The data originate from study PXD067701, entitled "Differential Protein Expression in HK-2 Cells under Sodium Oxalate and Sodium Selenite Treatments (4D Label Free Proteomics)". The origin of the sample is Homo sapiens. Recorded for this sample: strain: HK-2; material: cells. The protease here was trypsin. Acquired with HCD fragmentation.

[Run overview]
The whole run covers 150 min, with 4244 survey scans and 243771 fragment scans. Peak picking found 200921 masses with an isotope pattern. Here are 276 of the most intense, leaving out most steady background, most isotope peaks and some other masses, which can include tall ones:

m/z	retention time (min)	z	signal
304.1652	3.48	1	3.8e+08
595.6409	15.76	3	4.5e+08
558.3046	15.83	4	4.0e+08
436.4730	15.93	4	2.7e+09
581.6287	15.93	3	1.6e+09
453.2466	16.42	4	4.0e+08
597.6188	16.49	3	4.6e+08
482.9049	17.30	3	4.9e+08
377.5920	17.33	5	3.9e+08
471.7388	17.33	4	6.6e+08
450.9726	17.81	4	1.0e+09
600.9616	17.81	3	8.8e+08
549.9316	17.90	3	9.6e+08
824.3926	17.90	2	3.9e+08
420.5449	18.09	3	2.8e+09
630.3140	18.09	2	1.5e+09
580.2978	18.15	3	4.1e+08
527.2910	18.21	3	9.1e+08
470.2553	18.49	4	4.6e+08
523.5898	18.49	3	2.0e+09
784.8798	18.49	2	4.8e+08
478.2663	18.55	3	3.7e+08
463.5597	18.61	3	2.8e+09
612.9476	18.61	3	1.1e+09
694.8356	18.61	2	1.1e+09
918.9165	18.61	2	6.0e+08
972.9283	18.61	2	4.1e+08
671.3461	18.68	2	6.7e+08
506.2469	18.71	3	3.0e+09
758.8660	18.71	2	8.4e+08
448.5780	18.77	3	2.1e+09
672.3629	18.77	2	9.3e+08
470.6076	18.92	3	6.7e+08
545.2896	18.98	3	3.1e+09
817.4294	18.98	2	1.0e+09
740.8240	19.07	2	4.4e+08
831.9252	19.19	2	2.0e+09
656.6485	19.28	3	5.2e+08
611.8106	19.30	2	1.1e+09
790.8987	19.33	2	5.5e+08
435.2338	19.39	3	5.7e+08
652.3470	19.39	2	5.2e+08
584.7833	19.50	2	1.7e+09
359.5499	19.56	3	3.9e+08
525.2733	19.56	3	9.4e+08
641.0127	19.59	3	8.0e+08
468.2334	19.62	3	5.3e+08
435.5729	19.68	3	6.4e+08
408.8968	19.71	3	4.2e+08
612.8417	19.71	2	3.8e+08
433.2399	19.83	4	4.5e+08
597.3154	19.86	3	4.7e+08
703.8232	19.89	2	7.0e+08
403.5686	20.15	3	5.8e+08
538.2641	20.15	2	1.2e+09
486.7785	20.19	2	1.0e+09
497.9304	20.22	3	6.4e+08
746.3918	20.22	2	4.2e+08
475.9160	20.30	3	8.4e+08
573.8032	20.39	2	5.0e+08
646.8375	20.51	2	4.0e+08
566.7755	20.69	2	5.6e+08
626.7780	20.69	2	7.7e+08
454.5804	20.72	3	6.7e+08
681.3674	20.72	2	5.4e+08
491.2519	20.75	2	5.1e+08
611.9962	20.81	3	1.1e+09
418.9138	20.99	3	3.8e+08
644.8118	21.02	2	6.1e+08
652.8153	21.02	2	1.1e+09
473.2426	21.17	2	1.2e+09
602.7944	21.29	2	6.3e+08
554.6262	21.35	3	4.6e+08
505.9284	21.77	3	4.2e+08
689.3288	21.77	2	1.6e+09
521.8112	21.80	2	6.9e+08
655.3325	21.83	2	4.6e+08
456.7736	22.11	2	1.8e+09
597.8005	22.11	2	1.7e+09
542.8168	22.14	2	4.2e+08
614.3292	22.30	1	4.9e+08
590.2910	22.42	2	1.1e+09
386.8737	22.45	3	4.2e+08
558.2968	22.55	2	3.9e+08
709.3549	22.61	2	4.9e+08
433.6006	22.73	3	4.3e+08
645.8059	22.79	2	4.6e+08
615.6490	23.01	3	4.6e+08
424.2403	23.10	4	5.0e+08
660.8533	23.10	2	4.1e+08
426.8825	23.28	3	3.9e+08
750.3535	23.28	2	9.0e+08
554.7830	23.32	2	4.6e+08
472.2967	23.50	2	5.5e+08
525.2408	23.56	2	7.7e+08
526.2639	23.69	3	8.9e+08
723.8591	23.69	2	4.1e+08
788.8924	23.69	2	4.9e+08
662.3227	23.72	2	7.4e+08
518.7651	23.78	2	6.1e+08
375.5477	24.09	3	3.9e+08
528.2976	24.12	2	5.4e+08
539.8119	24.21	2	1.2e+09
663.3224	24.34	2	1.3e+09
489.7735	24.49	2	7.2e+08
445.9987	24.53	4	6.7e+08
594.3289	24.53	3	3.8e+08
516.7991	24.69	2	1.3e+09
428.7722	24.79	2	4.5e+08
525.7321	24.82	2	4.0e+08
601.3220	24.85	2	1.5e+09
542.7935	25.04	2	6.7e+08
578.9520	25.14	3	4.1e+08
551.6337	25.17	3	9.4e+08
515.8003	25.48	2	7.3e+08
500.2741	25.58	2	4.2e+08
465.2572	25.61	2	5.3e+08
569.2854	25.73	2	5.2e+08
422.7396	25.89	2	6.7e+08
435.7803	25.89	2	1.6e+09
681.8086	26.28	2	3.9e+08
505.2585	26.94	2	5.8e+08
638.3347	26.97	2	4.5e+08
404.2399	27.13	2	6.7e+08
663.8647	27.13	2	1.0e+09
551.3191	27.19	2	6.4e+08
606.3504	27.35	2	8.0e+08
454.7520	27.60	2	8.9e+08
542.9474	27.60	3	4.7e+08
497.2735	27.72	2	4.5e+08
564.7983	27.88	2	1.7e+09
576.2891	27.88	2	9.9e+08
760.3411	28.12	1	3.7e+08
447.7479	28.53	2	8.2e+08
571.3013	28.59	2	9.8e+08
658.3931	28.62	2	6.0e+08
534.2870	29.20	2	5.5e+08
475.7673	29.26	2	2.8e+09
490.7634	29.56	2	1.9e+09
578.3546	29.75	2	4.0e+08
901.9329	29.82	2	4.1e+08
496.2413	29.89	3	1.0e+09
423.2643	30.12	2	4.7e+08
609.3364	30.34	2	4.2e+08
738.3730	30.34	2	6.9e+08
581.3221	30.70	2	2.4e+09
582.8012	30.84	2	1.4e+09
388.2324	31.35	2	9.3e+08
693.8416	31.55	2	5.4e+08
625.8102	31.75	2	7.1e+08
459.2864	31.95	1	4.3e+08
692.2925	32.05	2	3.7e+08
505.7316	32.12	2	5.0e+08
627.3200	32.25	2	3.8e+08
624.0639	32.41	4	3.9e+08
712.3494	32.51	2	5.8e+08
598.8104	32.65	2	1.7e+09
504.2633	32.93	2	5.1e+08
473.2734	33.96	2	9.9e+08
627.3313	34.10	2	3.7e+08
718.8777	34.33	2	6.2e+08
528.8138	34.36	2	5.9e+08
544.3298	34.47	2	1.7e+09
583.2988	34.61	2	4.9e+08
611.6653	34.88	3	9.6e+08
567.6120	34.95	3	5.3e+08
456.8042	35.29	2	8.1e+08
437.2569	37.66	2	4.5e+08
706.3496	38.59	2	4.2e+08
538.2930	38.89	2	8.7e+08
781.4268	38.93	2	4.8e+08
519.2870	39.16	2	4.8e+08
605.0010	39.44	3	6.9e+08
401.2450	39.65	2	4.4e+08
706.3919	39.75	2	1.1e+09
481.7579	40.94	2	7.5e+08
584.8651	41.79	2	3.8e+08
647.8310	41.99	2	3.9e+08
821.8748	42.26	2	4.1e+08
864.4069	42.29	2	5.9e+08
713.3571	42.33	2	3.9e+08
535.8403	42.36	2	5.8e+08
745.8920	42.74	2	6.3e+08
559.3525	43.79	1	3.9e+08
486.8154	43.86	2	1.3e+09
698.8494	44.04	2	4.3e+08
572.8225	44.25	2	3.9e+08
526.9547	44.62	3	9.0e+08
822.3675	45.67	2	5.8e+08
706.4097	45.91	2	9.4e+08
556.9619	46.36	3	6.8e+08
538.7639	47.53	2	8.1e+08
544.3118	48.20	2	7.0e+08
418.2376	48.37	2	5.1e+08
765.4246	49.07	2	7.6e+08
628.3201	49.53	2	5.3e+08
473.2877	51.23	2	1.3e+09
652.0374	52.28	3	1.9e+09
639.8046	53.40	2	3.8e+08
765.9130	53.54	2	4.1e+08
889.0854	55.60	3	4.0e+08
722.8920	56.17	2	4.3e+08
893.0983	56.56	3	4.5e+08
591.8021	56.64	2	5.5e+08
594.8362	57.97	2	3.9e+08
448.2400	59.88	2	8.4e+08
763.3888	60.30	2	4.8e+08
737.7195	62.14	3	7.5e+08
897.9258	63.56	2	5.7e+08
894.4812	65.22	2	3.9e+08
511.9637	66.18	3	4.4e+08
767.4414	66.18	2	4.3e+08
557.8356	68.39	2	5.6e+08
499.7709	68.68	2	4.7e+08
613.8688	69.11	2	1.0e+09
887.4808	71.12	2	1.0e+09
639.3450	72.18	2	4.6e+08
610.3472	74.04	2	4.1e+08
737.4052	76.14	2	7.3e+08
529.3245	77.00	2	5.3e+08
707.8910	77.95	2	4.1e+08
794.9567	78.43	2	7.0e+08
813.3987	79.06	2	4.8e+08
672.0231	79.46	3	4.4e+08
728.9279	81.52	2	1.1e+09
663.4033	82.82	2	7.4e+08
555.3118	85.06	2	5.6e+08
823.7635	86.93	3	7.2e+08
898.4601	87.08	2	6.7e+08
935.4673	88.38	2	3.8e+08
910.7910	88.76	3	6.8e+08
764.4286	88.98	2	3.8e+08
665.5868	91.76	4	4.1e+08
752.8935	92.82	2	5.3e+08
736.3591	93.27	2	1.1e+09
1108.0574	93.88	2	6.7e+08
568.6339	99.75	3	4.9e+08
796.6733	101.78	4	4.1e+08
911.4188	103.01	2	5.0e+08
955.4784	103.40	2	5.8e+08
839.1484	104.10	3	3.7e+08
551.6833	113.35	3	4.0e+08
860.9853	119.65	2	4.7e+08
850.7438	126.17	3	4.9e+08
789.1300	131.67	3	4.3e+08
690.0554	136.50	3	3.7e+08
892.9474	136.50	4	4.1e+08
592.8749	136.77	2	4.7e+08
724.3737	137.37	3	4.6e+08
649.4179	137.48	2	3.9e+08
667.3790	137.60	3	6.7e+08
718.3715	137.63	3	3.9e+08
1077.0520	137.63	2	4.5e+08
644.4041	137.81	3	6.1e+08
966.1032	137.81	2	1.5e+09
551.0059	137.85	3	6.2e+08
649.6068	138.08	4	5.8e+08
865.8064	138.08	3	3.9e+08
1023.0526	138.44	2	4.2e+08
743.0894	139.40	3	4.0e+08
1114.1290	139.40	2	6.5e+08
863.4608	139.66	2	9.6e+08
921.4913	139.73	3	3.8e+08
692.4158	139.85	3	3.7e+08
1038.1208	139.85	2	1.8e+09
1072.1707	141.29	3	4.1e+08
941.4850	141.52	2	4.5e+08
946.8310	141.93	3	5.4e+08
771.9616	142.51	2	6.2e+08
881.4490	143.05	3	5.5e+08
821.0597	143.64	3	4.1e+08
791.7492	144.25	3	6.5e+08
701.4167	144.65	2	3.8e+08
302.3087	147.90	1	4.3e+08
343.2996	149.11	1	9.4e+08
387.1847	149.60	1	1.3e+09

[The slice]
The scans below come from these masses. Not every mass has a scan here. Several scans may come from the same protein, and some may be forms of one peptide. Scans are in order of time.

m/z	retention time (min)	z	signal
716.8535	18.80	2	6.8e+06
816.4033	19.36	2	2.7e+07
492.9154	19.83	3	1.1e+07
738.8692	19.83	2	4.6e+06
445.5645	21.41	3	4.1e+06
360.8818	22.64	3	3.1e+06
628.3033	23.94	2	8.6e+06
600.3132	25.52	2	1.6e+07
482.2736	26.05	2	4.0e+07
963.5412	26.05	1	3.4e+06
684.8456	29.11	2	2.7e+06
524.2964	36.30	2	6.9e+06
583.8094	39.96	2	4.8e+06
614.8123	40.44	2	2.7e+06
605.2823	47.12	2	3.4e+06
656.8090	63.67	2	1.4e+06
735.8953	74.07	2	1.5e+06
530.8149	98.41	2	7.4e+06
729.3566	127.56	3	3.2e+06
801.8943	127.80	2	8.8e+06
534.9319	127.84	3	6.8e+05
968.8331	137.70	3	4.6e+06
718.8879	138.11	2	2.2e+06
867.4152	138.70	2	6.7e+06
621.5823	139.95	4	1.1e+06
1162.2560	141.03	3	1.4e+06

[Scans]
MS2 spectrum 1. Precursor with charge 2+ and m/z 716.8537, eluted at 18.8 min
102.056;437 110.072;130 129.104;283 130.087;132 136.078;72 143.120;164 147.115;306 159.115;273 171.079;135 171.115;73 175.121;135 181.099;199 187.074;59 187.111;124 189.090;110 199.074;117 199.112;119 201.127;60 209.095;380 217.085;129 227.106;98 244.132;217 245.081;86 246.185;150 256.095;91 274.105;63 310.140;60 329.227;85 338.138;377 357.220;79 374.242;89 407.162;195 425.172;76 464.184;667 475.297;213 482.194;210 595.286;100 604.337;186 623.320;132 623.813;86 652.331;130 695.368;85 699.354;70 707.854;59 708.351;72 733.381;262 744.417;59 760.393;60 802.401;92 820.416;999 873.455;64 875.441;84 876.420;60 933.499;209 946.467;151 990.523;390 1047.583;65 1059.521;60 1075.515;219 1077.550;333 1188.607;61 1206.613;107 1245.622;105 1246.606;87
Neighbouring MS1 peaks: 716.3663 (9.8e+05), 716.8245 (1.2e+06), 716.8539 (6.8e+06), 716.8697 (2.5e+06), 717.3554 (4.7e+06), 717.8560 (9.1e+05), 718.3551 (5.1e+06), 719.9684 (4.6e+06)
Best hit: EPESGLSEETQVK
Est. probability: 0.99
Not ruled out: none close
From: DNA-dependent protein kinase catalytic subunit (PRKDC, P78527)
Fragment matches: a1 at 102.06; y1-18 at 129.10; y1-17 at 130.09; GL-28 internal at 143.12; y1 at 147.12; GL internal at 171.12; ES-28 internal at 189.09; ES-18 internal at 199.07; a2 at 199.11; LS internal at 201.13; b2-18 at 209.10; ES internal at 217.09; b2 at 227.11; y2 at 246.19; ESG-18 internal at 256.10; ESG internal at 274.11; b3-18 at 338.14; y3-17 at 357.22; y3 at 374.24; b4-18 at 425.17; y4 at 475.30; b5-18 at 482.19; y11-17^2 at 595.29; y5 at 604.34; y12^2 at 652.33; prec-18^2 at 707.85; prec-18^2 M+1 at 708.35; y6 at 733.38; y7-18 at 802.40; y7 at 820.42; y8 at 933.50; y9 at 990.52; y10 at 1077.55

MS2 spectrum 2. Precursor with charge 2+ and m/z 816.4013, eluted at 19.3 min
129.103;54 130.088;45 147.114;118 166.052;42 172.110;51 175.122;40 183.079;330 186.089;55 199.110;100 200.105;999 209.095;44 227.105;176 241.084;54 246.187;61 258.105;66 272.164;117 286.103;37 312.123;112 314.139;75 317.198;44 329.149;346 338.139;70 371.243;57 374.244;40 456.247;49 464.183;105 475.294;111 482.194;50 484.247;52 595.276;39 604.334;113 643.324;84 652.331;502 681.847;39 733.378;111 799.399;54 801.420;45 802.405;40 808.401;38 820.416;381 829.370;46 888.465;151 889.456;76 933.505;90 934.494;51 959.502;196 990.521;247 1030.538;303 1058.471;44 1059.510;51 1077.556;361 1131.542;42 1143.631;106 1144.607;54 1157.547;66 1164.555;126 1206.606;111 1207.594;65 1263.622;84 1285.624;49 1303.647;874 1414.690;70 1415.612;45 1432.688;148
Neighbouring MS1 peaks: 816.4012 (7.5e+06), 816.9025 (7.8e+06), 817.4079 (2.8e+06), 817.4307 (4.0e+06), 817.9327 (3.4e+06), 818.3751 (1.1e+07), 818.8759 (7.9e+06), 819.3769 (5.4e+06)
Against scan 1, the neutral mass is about 199.10 Da heavier. The peaks in common include scan 1's y4, y5, y6, y7, y8, y9, y10 and y12^2.
Best hit: AQEPESGLSEETQVK
Est. probability: 0.99
Not ruled out: none close
From: DNA-dependent protein kinase catalytic subunit (PRKDC, P78527)
Fragment matches: y1-18 at 129.10; y1-17 at 130.09; y1 at 147.11; a2 at 172.11; b2-17 at 183.08; EP-28 internal at 199.11; b2 at 200.11; EP-18 internal at 209.10; EP internal at 227.11; y2 at 246.19; b3-17 at 312.12; PES internal at 314.14; b3 at 329.15; y3 at 374.24; y4 at 475.29; PESGL internal at 484.25; y5 at 604.33; y12-18^2 at 643.32; y12^2 at 652.33; y6 at 733.38; y7-18 at 802.41; y7 at 820.42; y8 at 933.51; y9 at 990.52; y10 at 1077.56; y11 at 1206.61; y12 at 1303.65; y13-18 at 1414.69; y13 at 1432.69

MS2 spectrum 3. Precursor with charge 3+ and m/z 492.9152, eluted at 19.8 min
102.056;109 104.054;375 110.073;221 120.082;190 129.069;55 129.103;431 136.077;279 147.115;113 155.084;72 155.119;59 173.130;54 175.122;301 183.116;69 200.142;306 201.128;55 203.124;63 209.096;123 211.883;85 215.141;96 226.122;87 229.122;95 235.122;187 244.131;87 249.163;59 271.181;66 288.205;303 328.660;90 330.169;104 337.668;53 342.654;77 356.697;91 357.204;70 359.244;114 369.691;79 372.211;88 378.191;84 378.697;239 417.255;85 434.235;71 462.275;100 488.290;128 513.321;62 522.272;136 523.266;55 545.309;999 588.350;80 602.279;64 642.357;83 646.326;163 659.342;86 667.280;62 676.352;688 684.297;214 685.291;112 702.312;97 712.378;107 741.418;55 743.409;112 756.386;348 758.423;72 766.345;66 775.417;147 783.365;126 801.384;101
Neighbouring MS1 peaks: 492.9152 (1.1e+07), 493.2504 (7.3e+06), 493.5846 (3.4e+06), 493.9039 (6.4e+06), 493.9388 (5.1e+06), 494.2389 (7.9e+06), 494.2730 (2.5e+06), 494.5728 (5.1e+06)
Best hit: DKEGNGTVMGAEIR
Est. probability: 0.98
Not ruled out: none close
From: Myosin light polypeptide 6 (MYL6, P60660) (or a close relative)
Fragment matches: immonium E at 102.06; immonium M at 104.05; y1 at 175.12; b2-18 at 226.12; b2 at 244.13; y2-17 at 271.18; y2 at 288.21; y6-17^2 at 330.17; b7-18^2 at 342.65; y3 at 417.26; y4 at 488.29; y5 at 545.31; y6 at 676.35; b7-18 at 684.30; b7-17 at 685.29; b7 at 702.31; y7 at 775.42; b8-18 at 783.37; b8 at 801.38

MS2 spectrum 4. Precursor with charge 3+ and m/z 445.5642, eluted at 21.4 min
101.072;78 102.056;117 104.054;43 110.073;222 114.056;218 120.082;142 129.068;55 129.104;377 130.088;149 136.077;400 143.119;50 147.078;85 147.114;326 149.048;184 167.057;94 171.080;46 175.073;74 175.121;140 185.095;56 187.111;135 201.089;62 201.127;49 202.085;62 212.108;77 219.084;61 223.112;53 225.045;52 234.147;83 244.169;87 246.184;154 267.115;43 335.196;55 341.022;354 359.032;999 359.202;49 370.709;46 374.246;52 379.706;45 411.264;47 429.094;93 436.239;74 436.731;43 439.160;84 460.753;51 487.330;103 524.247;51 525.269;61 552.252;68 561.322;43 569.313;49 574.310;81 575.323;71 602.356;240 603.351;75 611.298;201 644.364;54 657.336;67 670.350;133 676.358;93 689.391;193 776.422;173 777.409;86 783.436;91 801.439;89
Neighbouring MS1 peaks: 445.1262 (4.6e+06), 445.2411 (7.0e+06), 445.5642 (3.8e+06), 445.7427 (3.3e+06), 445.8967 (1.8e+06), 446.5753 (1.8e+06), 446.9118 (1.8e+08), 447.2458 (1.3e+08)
Best hit: IGDEHISFTTSK
Est. probability: 0.99
Not ruled out: none close
From: Protein mago nashi homolog (MAGOH, P61326) (or a close relative)
Fragment matches: immonium E at 102.06; immonium H at 110.07; immonium F at 120.08; y1-18 at 129.10; y1-17 at 130.09; a2 at 143.12; y1 at 147.11; y2 at 234.15; y3 at 335.20; y4 at 436.24; GDEH internal at 439.16; y8^2 at 460.75; y9^2 at 525.27; b5 at 552.25; y11^2 at 611.30; y6 at 670.35; y7 at 783.44

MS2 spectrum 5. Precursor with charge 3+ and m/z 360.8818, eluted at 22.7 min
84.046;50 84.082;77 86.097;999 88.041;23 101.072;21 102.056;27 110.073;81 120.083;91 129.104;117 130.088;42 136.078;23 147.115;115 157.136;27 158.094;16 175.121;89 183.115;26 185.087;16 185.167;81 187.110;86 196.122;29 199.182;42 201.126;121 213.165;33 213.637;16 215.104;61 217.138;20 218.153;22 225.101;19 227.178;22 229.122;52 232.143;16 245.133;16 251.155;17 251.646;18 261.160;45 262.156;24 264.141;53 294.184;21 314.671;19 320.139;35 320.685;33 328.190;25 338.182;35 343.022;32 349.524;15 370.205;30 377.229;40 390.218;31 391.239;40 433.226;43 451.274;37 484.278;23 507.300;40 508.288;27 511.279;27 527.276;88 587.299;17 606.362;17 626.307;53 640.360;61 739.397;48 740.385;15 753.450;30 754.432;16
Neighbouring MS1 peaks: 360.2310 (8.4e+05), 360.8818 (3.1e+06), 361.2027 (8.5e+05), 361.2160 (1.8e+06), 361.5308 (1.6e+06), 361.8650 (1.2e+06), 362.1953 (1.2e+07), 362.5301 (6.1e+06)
Best hit: IDVLLHQSR
Est. probability: 0.99
Not ruled out: none close
From: DNA-dependent protein kinase catalytic subunit (PRKDC, P78527)
Fragment matches: immonium Q-17 at 84.05; immonium L/I at 86.10; immonium D at 88.04; immonium Q at 101.07; immonium H at 110.07; y1-17 at 158.09; y1 at 175.12; DV-28 internal at 187.11; LL-28 internal at 199.18; a2 at 201.13; DV internal at 215.10; LL internal at 227.18; b2 at 229.12; LH internal at 251.16; y2 at 262.16; y4^2 at 264.14; y5^2 at 320.69; b3 at 328.19; y6^2 at 377.23; y3 at 390.22; y8^2 at 484.28; y4 at 527.28; y5 at 640.36; y6 at 753.45

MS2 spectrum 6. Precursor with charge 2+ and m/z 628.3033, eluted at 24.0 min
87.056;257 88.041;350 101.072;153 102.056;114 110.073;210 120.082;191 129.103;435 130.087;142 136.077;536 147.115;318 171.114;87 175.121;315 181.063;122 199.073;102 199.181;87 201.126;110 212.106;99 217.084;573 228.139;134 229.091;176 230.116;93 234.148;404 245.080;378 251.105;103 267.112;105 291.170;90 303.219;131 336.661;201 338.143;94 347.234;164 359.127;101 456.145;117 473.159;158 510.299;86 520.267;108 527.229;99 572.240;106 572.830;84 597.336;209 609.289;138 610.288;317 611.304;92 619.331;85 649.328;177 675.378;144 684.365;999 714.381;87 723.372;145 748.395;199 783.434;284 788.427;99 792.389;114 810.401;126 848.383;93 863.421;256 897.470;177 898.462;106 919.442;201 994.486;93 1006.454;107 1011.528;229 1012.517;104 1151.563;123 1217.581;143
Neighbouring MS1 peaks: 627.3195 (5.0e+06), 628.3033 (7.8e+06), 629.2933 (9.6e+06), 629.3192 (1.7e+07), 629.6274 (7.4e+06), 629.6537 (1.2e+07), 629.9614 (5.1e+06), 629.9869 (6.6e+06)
Best hit: DENNVSSYLSK
Est. probability: 0.99
Not ruled out: none close
From: DNA-dependent protein kinase catalytic subunit (PRKDC, P78527)
Fragment matches: immonium N at 87.06; a1 at 88.04; immonium E at 102.06; y1-18 at 129.10; y1-17 at 130.09; immonium Y at 136.08; y1 at 147.12; LS internal at 201.13; a2 at 217.08; y2 at 234.15; b2 at 245.08; SY internal at 251.11; y3 at 347.23; b3 at 359.13; b4-17 at 456.15; y4 at 510.30; b5 at 572.24; y5 at 597.34; y6 at 684.37; y7 at 783.43; y8 at 897.47; y9-17 at 994.49; y9 at 1011.53

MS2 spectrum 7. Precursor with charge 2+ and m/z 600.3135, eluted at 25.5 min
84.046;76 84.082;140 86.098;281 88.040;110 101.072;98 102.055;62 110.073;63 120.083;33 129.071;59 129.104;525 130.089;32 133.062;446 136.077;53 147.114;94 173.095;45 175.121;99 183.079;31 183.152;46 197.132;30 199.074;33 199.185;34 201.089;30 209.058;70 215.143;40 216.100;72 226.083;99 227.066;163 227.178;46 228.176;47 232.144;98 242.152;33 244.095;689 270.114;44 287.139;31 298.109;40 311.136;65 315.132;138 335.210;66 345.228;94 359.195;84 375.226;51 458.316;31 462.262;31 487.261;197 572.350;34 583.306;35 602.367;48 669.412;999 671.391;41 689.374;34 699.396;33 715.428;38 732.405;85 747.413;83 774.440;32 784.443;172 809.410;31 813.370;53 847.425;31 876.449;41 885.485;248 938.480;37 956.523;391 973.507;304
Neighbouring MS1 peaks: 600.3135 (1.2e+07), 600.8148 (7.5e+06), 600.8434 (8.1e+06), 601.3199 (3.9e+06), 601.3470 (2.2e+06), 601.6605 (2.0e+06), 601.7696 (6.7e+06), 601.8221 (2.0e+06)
Best hit: DQATDPNILGR
Est. probability: 0.99
Not ruled out: none close
From: DNA-dependent protein kinase catalytic subunit (PRKDC, P78527)
Fragment matches: immonium Q-17 at 84.05; immonium L/I at 86.10; a1 at 88.04; immonium Q at 101.07; AT internal at 173.10; y1 at 175.12; IL-28 internal at 199.19; a2 at 216.10; b2-18 at 226.08; b2-17 at 227.07; IL internal at 227.18; y2 at 232.14; b2 at 244.10; a3 at 287.14; b3-17 at 298.11; b3 at 315.13; y6^2 at 335.21; y3 at 345.23; y4 at 458.32; y5 at 572.35; y6 at 669.41; y7 at 784.44; y8 at 885.49; y9 at 956.52

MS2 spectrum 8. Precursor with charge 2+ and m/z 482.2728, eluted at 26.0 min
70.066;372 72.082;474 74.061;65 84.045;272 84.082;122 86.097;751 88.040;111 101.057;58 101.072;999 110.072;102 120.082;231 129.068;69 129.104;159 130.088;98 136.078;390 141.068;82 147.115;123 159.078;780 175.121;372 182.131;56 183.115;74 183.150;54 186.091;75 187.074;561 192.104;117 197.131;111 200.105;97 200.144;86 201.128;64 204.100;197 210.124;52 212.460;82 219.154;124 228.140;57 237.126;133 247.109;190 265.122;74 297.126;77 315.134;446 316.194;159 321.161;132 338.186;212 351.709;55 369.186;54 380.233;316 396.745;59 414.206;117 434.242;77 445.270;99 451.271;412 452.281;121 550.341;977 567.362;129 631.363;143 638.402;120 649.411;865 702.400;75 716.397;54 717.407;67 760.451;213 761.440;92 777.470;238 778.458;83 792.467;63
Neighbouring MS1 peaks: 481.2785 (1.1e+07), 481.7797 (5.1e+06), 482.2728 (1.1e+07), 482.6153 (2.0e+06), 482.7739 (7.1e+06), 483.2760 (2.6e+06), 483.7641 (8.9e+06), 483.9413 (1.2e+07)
Best hit: DAQVVLYR
Est. probability: 0.99
Not ruled out: none close
From: DNA-dependent protein kinase catalytic subunit (PRKDC, P78527)
Fragment matches: immonium V at 72.08; immonium Q-17 at 84.05; immonium L/I at 86.10; a1 at 88.04; immonium Q at 101.07; immonium Y at 136.08; a2 at 159.08; y1 at 175.12; b2 at 187.07; AQ internal at 200.11; b3-18 at 297.13; b3 at 315.13; y2-17 at 321.16; y2 at 338.19; b4 at 414.21; y3-17 at 434.24; y3 at 451.27; y4 at 550.34; y5 at 649.41; y6-17 at 760.45; y6 at 777.47

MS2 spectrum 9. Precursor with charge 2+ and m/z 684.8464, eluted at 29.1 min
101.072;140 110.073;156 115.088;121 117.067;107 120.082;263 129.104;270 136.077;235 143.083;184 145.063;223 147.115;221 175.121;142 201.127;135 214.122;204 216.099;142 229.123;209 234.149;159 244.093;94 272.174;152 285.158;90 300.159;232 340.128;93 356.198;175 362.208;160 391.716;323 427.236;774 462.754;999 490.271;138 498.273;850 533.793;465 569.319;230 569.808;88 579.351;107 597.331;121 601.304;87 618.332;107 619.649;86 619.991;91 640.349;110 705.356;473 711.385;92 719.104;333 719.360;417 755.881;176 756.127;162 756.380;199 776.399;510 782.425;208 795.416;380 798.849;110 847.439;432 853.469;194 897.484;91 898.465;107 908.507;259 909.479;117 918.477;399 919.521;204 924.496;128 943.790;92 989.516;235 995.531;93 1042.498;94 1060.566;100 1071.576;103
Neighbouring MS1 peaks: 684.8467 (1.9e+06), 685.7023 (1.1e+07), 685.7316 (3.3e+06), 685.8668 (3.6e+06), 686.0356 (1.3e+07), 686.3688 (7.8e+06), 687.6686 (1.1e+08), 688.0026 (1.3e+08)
Compared with scan 6, the neutral mass is about 113.09 Da heavier. Recurring here: scan 6's y1, y2, y5 and y8.
Best hit: LDENNVSSYLSK
Est. probability: 0.50
Not ruled out: none close
From: DNA-dependent protein kinase catalytic subunit (PRKDC, P78527), if the peptide is right
Fragment matches: y1-18 at 129.10; immonium Y at 136.08; y1 at 147.12; a2 at 201.13; y2 at 234.15; y5 at 597.33; y8 at 897.48

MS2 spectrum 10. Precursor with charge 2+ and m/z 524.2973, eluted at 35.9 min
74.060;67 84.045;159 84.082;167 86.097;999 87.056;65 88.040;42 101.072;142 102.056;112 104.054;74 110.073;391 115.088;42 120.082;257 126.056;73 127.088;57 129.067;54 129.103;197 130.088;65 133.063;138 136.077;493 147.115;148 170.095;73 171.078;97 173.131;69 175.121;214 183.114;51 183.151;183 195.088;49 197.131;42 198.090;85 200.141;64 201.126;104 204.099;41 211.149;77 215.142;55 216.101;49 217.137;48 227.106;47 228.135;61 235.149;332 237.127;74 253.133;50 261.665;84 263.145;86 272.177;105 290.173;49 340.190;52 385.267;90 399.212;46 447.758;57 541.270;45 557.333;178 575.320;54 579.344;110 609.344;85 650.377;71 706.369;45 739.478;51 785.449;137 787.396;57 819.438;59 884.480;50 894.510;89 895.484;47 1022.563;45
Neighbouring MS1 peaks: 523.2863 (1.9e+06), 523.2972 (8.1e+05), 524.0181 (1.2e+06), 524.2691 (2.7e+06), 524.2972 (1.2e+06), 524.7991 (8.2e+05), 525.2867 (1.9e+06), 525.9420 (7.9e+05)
Best hit: YVEVPELAK
Est. probability: 0.55
Not ruled out: none close
From: Probable ATP-dependent RNA helicase DDX46 (DDX46, Q7L014), if the peptide is right
Fragment matches: immonium E-18 at 84.05; immonium K-17 at 84.08; immonium L/I at 86.10; immonium E at 102.06; y1-18 at 129.10; y1-17 at 130.09; immonium Y at 136.08; y1 at 147.12; y2-18 at 200.14; y2-17 at 201.13; PEL internal at 340.19; y5 at 557.33; y7 at 785.45

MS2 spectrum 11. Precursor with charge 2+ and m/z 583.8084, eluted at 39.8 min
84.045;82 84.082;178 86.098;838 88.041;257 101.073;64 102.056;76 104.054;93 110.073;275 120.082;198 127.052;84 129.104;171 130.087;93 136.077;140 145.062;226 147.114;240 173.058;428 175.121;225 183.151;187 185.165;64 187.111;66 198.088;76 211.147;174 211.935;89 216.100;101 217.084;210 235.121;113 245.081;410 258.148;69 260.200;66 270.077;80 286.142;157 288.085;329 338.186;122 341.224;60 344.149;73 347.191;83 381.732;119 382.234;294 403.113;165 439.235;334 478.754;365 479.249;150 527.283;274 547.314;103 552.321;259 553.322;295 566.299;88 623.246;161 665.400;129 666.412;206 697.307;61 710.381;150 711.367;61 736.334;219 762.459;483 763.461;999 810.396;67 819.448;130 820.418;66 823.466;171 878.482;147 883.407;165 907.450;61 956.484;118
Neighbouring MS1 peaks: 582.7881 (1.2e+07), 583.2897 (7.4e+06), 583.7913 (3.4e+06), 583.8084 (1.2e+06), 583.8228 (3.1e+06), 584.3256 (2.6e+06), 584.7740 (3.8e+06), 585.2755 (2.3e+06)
Best hit: DEVLYSIAEK
Est. probability: 0.95
Not ruled out: none close
From: Thioredoxin-like protein 4A (TXNL4A, P83876)
Fragment matches: immonium E-18 at 84.05; immonium K-17 at 84.08; immonium L/I at 86.10; a1 at 88.04; immonium E at 102.06; y1-18 at 129.10; y1-17 at 130.09; immonium Y at 136.08; y1 at 147.11; a2 at 217.08; b2 at 245.08; y2-18 at 258.15; b3 at 344.15; y5 at 547.31; y6 at 710.38; b7 at 820.42; y7 at 823.47

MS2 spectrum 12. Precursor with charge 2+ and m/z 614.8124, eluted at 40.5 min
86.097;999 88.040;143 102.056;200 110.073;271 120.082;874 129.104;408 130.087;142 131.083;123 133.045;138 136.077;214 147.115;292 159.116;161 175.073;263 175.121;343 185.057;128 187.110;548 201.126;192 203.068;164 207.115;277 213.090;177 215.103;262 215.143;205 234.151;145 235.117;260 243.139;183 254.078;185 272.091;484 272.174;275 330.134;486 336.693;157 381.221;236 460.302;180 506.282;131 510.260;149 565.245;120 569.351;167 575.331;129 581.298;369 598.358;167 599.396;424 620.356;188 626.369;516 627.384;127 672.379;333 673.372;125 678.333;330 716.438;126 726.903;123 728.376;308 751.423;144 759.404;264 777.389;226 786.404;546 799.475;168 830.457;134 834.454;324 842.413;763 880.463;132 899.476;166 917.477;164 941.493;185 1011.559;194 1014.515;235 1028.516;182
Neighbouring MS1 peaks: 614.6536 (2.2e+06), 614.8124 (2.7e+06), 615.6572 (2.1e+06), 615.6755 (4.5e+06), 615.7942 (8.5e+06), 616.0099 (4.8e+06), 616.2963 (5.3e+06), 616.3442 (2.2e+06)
Best hit: DVDLC[Carbamidomethyl]GPSIPR
Est. probability: 0.99
Not ruled out: none close
From: Cytosolic Fe-S cluster assembly factor NUBP2 (NUBP2, Q9Y5Y2)
Fragment matches: immonium L/I at 86.10; a1 at 88.04; immonium C(cam) at 133.05; y1 at 175.12; a2 at 187.11; b2 at 215.10; y2 at 272.17; b3 at 330.13; y5 at 569.35; y6 at 626.37; y7 at 786.40; y8 at 899.48; y9 at 1014.52

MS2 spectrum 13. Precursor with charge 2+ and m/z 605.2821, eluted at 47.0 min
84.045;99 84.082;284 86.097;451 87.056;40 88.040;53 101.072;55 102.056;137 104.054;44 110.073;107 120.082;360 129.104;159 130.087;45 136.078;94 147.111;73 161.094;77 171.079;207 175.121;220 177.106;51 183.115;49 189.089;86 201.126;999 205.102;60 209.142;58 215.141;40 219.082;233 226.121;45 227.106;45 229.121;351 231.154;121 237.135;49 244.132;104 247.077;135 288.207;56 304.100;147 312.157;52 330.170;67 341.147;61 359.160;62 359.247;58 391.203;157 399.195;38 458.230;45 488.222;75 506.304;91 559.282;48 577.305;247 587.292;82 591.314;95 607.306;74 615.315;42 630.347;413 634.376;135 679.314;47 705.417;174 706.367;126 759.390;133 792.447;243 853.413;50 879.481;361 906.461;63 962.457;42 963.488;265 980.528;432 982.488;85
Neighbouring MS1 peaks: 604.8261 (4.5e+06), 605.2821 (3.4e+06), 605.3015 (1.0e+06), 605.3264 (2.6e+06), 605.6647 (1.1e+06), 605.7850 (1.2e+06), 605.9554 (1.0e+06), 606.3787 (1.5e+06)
Best hit: DMGFEPQVMR
Est. probability: 0.99
Not ruled out: none close
From: Probable ATP-dependent RNA helicase DDX46 (DDX46, Q7L014)
Fragment matches: immonium E-18 at 84.05; a1 at 88.04; immonium Q at 101.07; immonium E at 102.06; immonium M at 104.05; immonium F at 120.08; y1 at 175.12; a2 at 219.08; b2 at 247.08; b3 at 304.10; y5 at 630.35; y6 at 759.39; y7 at 906.46; y8 at 963.49

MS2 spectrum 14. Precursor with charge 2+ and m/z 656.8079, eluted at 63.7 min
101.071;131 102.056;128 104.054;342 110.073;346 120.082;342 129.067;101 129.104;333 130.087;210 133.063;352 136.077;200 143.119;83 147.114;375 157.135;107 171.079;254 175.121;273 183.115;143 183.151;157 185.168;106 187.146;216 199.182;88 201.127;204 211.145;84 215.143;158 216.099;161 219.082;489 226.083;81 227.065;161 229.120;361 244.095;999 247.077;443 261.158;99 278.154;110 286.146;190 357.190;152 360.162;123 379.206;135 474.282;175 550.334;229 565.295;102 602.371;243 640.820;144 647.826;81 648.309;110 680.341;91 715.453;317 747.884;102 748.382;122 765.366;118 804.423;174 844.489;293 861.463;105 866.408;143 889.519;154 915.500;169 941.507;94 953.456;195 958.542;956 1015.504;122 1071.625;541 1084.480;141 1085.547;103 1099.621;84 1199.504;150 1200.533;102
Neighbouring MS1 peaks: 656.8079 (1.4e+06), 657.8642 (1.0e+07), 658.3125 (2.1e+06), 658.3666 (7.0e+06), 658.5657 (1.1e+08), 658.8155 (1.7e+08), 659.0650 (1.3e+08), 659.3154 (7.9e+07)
Best hit: IDMSWDSVTMK
Est. probability: 0.99
Not ruled out: none close
From: Poly(U)-binding-splicing factor PUF60 (PUF60, Q9UHX1)
Fragment matches: immonium M at 104.05; y1-18 at 129.10; y1-17 at 130.09; y1 at 147.11; a2 at 201.13; b2 at 229.12; y2 at 278.15; b3 at 360.16; y3 at 379.21; y5 at 565.30; y6 at 680.34; y7 at 866.41; y8 at 953.46; y9 at 1084.48; y10 at 1199.50

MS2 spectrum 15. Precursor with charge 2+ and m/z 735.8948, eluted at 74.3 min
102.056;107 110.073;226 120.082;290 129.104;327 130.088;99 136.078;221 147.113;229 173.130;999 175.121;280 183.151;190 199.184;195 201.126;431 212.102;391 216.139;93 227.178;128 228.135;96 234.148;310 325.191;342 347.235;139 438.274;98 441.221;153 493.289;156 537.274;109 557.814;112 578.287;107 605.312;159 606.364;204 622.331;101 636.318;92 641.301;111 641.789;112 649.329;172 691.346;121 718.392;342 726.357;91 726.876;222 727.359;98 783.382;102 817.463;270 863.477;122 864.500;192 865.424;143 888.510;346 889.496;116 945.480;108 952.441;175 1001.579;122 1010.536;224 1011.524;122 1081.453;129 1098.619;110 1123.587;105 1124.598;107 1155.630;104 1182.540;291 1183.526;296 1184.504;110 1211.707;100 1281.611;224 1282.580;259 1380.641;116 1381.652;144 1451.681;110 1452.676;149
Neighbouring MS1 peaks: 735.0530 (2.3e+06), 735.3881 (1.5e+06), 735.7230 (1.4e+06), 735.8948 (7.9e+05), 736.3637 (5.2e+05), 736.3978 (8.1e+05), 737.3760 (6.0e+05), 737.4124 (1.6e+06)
Best hit: EGEGPIAVIMTPTR
Est. probability: 0.99
Not ruled out: none close
From: Probable ATP-dependent RNA helicase DDX46 (DDX46, Q7L014)
Fragment matches: a1 at 102.06; y1 at 175.12; y5 at 605.31; y6 at 718.39; prec-18^2 at 726.88; prec-17^2 at 727.36; y7 at 817.46; y8 at 888.51; y9 at 1001.58; y10 at 1098.62

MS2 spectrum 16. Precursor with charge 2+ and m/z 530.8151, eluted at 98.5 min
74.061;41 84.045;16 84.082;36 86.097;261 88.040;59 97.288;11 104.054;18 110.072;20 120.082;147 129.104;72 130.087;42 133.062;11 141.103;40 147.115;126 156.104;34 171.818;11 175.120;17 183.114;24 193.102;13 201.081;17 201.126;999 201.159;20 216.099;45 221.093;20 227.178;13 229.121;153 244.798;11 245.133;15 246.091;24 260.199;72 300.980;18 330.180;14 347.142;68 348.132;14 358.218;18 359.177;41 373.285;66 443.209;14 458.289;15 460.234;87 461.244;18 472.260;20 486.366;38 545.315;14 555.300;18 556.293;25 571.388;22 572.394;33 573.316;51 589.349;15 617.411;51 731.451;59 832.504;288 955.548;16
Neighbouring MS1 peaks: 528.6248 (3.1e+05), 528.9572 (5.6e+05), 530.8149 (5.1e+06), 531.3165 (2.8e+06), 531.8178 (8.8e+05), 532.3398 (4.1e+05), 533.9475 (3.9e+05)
Best hit: DITNMLLLK
Est. probability: 0.99
Not ruled out: none close
From: DNA-dependent protein kinase catalytic subunit (PRKDC, P78527)
Fragment matches: immonium T at 74.06; immonium K-17 at 84.08; immonium L/I at 86.10; a1 at 88.04; immonium M at 104.05; y1-18 at 129.10; y1-17 at 130.09; y1 at 147.12; a2 at 201.13; TN internal at 216.10; LL internal at 227.18; b2 at 229.12; ML internal at 245.13; NM internal at 246.09; y2 at 260.20; TNM internal at 347.14; MLL internal at 358.22; NML internal at 359.18; y3 at 373.29; NMLL internal at 472.26; y4 at 486.37; y5 at 617.41; y6 at 731.45; y7 at 832.50

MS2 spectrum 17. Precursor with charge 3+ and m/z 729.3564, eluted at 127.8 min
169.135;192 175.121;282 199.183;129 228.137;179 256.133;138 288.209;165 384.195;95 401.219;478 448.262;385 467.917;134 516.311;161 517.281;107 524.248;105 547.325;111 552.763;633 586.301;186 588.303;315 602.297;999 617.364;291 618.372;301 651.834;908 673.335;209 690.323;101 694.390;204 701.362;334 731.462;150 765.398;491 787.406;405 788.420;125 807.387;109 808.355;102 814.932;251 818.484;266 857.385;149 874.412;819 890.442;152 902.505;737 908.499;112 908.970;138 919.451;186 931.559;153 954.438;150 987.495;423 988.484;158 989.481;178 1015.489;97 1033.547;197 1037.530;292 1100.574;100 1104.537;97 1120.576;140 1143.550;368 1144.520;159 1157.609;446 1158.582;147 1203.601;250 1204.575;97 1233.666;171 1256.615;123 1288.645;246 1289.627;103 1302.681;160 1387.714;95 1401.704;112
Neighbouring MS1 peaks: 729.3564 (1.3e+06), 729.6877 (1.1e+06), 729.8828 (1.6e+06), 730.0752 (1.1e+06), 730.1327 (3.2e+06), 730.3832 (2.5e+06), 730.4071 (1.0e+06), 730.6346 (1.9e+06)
Best hit: LSLGTSELDMGKGPM[Oxidation]YDVEK
Est. probability: 0.55
Not ruled out: none close
From: Serine/threonine-protein kinase DCLK3 (DCLK3, Q9C098), if the peptide is right
Fragment matches: y8 at 954.44; b11 at 1104.54; b13 at 1289.63

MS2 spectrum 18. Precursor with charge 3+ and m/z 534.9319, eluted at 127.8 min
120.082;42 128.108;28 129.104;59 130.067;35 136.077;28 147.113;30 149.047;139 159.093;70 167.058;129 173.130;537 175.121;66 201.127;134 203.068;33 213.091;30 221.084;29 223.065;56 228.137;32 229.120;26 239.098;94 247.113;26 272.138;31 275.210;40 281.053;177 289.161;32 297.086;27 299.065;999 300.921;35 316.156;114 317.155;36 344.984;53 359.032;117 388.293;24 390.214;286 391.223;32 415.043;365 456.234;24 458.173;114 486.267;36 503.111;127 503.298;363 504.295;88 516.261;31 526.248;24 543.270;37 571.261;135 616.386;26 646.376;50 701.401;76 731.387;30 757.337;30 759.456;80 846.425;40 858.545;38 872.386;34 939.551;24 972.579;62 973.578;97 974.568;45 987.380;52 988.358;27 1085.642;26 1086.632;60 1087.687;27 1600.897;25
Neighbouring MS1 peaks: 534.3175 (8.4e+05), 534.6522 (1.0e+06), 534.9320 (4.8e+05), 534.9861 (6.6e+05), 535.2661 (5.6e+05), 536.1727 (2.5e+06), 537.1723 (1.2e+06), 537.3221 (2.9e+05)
Best hit: DPMNIWDDIITNR
Est. probability: 0.99
Not ruled out: none close
From: DNA-dependent protein kinase catalytic subunit (PRKDC, P78527)
Fragment matches: immonium W at 159.09; y1 at 175.12; b2 at 213.09; y2-17 at 272.14; y2 at 289.16; y3 at 390.21; PMNI internal at 456.23; b4 at 458.17; y4-17 at 486.27; y4 at 503.30; b5 at 571.26; y5 at 616.39; b6 at 757.34; y7 at 846.43; b8 at 987.38

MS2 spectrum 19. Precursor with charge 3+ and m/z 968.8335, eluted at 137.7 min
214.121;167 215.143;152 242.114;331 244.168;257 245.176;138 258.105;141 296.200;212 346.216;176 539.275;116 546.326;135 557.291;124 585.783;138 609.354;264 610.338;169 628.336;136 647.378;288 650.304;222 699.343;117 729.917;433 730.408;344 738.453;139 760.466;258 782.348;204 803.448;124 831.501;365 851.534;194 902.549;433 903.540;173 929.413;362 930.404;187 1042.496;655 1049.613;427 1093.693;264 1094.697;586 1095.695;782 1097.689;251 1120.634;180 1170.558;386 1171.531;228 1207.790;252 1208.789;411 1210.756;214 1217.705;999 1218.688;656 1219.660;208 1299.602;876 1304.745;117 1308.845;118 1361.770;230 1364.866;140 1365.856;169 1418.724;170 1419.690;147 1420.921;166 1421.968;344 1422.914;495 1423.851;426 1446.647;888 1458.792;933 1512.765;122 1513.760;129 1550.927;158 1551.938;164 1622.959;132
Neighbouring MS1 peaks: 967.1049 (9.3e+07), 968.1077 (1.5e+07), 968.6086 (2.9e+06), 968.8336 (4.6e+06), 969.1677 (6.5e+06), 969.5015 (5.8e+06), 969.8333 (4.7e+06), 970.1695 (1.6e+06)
Best hit: TLEEGHDFIQEFPGSPAFAALTSIAQK
Est. probability: 0.99
Not ruled out: none close
From: Cytosolic Fe-S cluster assembly factor NUBP2 (NUBP2, Q9Y5Y2)
Fragment matches: b2 at 215.14; y3 at 346.22; y5 at 546.33; b10^2 at 585.78; y12^2 at 609.35; y6 at 647.38; b11^2 at 650.30; y15^2 at 729.92; y7 at 760.47; b7 at 782.35; y16^2 at 803.45; y8 at 831.50; y9 at 902.55; b8 at 929.41; b9 at 1042.50; y10 at 1049.61; y11 at 1120.63; b10 at 1170.56; y12 at 1217.71; b11 at 1299.60; y13 at 1304.75; y14 at 1361.77; y15 at 1458.79

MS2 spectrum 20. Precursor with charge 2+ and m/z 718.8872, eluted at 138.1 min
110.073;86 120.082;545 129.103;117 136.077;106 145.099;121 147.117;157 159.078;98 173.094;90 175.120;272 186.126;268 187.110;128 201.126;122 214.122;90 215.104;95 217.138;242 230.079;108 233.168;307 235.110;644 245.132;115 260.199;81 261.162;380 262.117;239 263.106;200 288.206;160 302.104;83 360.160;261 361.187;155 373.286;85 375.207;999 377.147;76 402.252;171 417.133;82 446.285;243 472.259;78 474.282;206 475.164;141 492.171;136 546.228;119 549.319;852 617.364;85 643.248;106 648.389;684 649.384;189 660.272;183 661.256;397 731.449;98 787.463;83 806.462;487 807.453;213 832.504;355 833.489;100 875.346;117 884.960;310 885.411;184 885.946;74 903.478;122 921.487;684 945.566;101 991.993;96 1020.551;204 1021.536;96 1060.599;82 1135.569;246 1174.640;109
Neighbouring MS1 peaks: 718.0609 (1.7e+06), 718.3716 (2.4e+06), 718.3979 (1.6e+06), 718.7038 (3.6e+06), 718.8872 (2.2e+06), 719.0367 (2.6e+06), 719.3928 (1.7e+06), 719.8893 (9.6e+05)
Compared with scan 16, this peptide measures about 376.14 Da heavier. The peaks in common include scan 16's y2, y3, y6 and y7.
Best hit: DFNDITNMLLLK
Est. probability: 0.90
Not ruled out: none close
From: DNA-dependent protein kinase catalytic subunit (PRKDC, P78527)
Fragment matches: immonium F at 120.08; y1-18 at 129.10; a2 at 235.11; y2 at 260.20; b2 at 263.11; y3 at 373.29; b3 at 377.15; b4 at 492.17; y6 at 731.45; y7 at 832.50; y8 at 945.57; y9 at 1060.60; y10 at 1174.64

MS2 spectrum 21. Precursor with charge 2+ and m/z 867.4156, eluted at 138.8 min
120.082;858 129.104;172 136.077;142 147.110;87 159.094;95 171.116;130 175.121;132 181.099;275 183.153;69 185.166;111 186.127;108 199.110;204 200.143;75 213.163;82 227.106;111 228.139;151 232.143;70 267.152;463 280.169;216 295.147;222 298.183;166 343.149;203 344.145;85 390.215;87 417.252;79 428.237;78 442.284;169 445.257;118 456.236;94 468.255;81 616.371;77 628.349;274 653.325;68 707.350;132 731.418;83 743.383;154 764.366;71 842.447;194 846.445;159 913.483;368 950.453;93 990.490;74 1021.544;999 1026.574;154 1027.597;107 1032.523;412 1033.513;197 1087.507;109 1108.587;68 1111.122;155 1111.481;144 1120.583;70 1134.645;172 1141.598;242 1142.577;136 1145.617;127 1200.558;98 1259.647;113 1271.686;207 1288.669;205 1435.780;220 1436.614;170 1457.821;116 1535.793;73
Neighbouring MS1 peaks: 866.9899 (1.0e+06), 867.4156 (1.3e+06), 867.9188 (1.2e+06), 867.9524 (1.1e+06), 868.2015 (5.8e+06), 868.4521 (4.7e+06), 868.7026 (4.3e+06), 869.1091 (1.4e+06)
Compared with scan 18, this peptide measures about 131.04 Da heavier. The peaks in common include that scan's y1, y3, y5 and y7.
Best hit: MDPMNIWDDIITNR
Est. probability: 0.90
Not ruled out: none close
From: DNA-dependent protein kinase catalytic subunit (PRKDC, P78527)
Fragment matches: immonium W at 159.09; y1 at 175.12; y3 at 390.22; y5 at 616.37; y6 at 731.42; y7 at 846.45; y8 at 1032.52; y9 at 1145.62; y10 at 1259.65

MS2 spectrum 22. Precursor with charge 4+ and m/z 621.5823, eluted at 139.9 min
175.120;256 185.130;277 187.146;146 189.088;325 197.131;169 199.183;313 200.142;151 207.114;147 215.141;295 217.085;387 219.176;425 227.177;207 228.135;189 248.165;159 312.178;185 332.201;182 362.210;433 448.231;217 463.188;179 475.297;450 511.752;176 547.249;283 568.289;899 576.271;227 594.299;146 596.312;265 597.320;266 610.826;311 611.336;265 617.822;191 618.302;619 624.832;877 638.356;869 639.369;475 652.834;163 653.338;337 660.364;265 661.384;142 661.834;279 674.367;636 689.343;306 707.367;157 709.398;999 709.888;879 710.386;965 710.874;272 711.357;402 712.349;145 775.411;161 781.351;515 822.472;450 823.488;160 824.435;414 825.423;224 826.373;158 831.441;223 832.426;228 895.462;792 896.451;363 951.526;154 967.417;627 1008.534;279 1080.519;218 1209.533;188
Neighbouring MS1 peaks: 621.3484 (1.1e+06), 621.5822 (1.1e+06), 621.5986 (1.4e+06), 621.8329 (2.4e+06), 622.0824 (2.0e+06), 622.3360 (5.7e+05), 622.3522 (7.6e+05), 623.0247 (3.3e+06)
Best hit: SEYTLLLNNLENAIALDFHHR
Est. probability: 0.99
Not ruled out: none close
From: Low-density lipoprotein receptor-related protein 4 (LRP4, O75096)
Fragment matches: y1 at 175.12; a2 at 189.09; b2 at 217.09; y2 at 312.18; y7^2 at 448.23; b4-18 at 463.19; b5-18 at 576.27; y4 at 596.31; y10^2 at 597.32; y11-18^2 at 652.83; y11-17^2 at 653.34; y11^2 at 661.83; b6-18 at 689.34; b6 at 707.37; y13^2 at 775.41; y6 at 824.44; y14^2 at 832.43; y7 at 895.46; y8 at 1008.53

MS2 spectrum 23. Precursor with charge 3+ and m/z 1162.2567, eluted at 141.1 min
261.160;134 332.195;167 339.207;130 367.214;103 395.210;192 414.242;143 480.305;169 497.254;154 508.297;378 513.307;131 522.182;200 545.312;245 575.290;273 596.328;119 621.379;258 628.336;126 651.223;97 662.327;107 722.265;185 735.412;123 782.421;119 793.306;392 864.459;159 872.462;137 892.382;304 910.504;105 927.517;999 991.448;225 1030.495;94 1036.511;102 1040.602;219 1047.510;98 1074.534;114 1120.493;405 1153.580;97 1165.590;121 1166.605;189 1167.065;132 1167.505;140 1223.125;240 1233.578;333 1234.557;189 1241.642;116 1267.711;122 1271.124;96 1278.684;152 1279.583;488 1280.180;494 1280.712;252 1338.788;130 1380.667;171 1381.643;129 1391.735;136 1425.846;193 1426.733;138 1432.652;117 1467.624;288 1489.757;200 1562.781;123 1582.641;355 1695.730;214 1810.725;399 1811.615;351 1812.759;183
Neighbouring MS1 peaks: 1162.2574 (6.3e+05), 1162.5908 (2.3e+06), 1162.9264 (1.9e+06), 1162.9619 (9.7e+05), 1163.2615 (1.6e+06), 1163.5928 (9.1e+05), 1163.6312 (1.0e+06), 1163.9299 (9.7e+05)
Best hit: QTIAHQQQQLTNLQMAAVTMGFGDPLSPLQSM
Est. probability: 0.60
Not ruled out: none close
From: Poly(U)-binding-splicing factor PUF60 (PUF60, Q9UHX1), if the peptide is right
Fragment matches: b7-18^2 at 395.21; b4 at 414.24; y5 at 575.29; y6 at 662.33; y8 at 872.46; y29-18^2 at 1562.78

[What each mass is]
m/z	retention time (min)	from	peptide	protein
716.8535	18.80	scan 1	EPESGLSEETQVK	PRKDC
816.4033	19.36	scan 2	AQEPESGLSEETQVK	PRKDC
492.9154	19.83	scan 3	DKEGNGTVMGAEIR	MYL6 (or a close relative)
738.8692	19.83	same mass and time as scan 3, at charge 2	DKEGNGTVMGAEIR	MYL6 (or a close relative)
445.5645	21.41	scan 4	IGDEHISFTTSK	MAGOH (or a close relative)
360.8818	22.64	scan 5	IDVLLHQSR	PRKDC
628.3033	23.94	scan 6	DENNVSSYLSK	PRKDC
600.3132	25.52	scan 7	DQATDPNILGR	PRKDC
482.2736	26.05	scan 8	DAQVVLYR	PRKDC
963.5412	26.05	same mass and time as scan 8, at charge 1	DAQVVLYR	PRKDC
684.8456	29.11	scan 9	LDENNVSSYLSK (uncertain)	PRKDC, if the peptide is right
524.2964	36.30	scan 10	YVEVPELAK (uncertain)	DDX46, if the peptide is right
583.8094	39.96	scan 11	DEVLYSIAEK	TXNL4A
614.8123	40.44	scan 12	DVDLC[Carbamidomethyl]GPSIPR	NUBP2
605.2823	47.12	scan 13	DMGFEPQVMR	DDX46
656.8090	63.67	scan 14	IDMSWDSVTMK	PUF60
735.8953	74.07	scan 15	EGEGPIAVIMTPTR	DDX46
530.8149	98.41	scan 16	DITNMLLLK	PRKDC
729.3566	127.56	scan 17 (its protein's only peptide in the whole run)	LSLGTSELDMGKGPM[Oxidation]YDVEK (uncertain)	DCLK3, if the peptide is right (rests on one peptide)
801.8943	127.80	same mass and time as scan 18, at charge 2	DPMNIWDDIITNR	PRKDC
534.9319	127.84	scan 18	DPMNIWDDIITNR	PRKDC
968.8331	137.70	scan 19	TLEEGHDFIQEFPGSPAFAALTSIAQK	NUBP2
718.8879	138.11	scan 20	DFNDITNMLLLK	PRKDC
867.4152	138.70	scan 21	MDPMNIWDDIITNR	PRKDC
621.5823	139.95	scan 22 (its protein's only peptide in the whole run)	SEYTLLLNNLENAIALDFHHR	LRP4 (rests on one peptide)
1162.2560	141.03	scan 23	QTIAHQQQQLTNLQMAAVTMGFGDPLSPLQSM (uncertain)	PUF60, if the peptide is right

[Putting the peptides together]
- Scans 1, 2, 5, 6, 7, 8, 16, 18, 20 and 21: 10 peptides of DNA-dependent protein kinase catalytic subunit (PRKDC, P78527). These scans cover residues 2766-2773, 3117-3125, 3173-3186, 3308-3318, 3658-3669, 4091-4105 and 4109-4119 of its 4128 residues. Scan 9 may belong here too.
- Scans 12 and 19: 2 peptides of Cytosolic Fe-S cluster assembly factor NUBP2 (NUBP2, Q9Y5Y2). These scans cover residues 50-60 and 235-261 of its 271 residues.
- Scans 13 and 15: 2 peptides of Probable ATP-dependent RNA helicase DDX46 (DDX46, Q7L014). These scans cover residues 442-455 and 536-545 of its 1031 residues. Scan 10 may belong here too.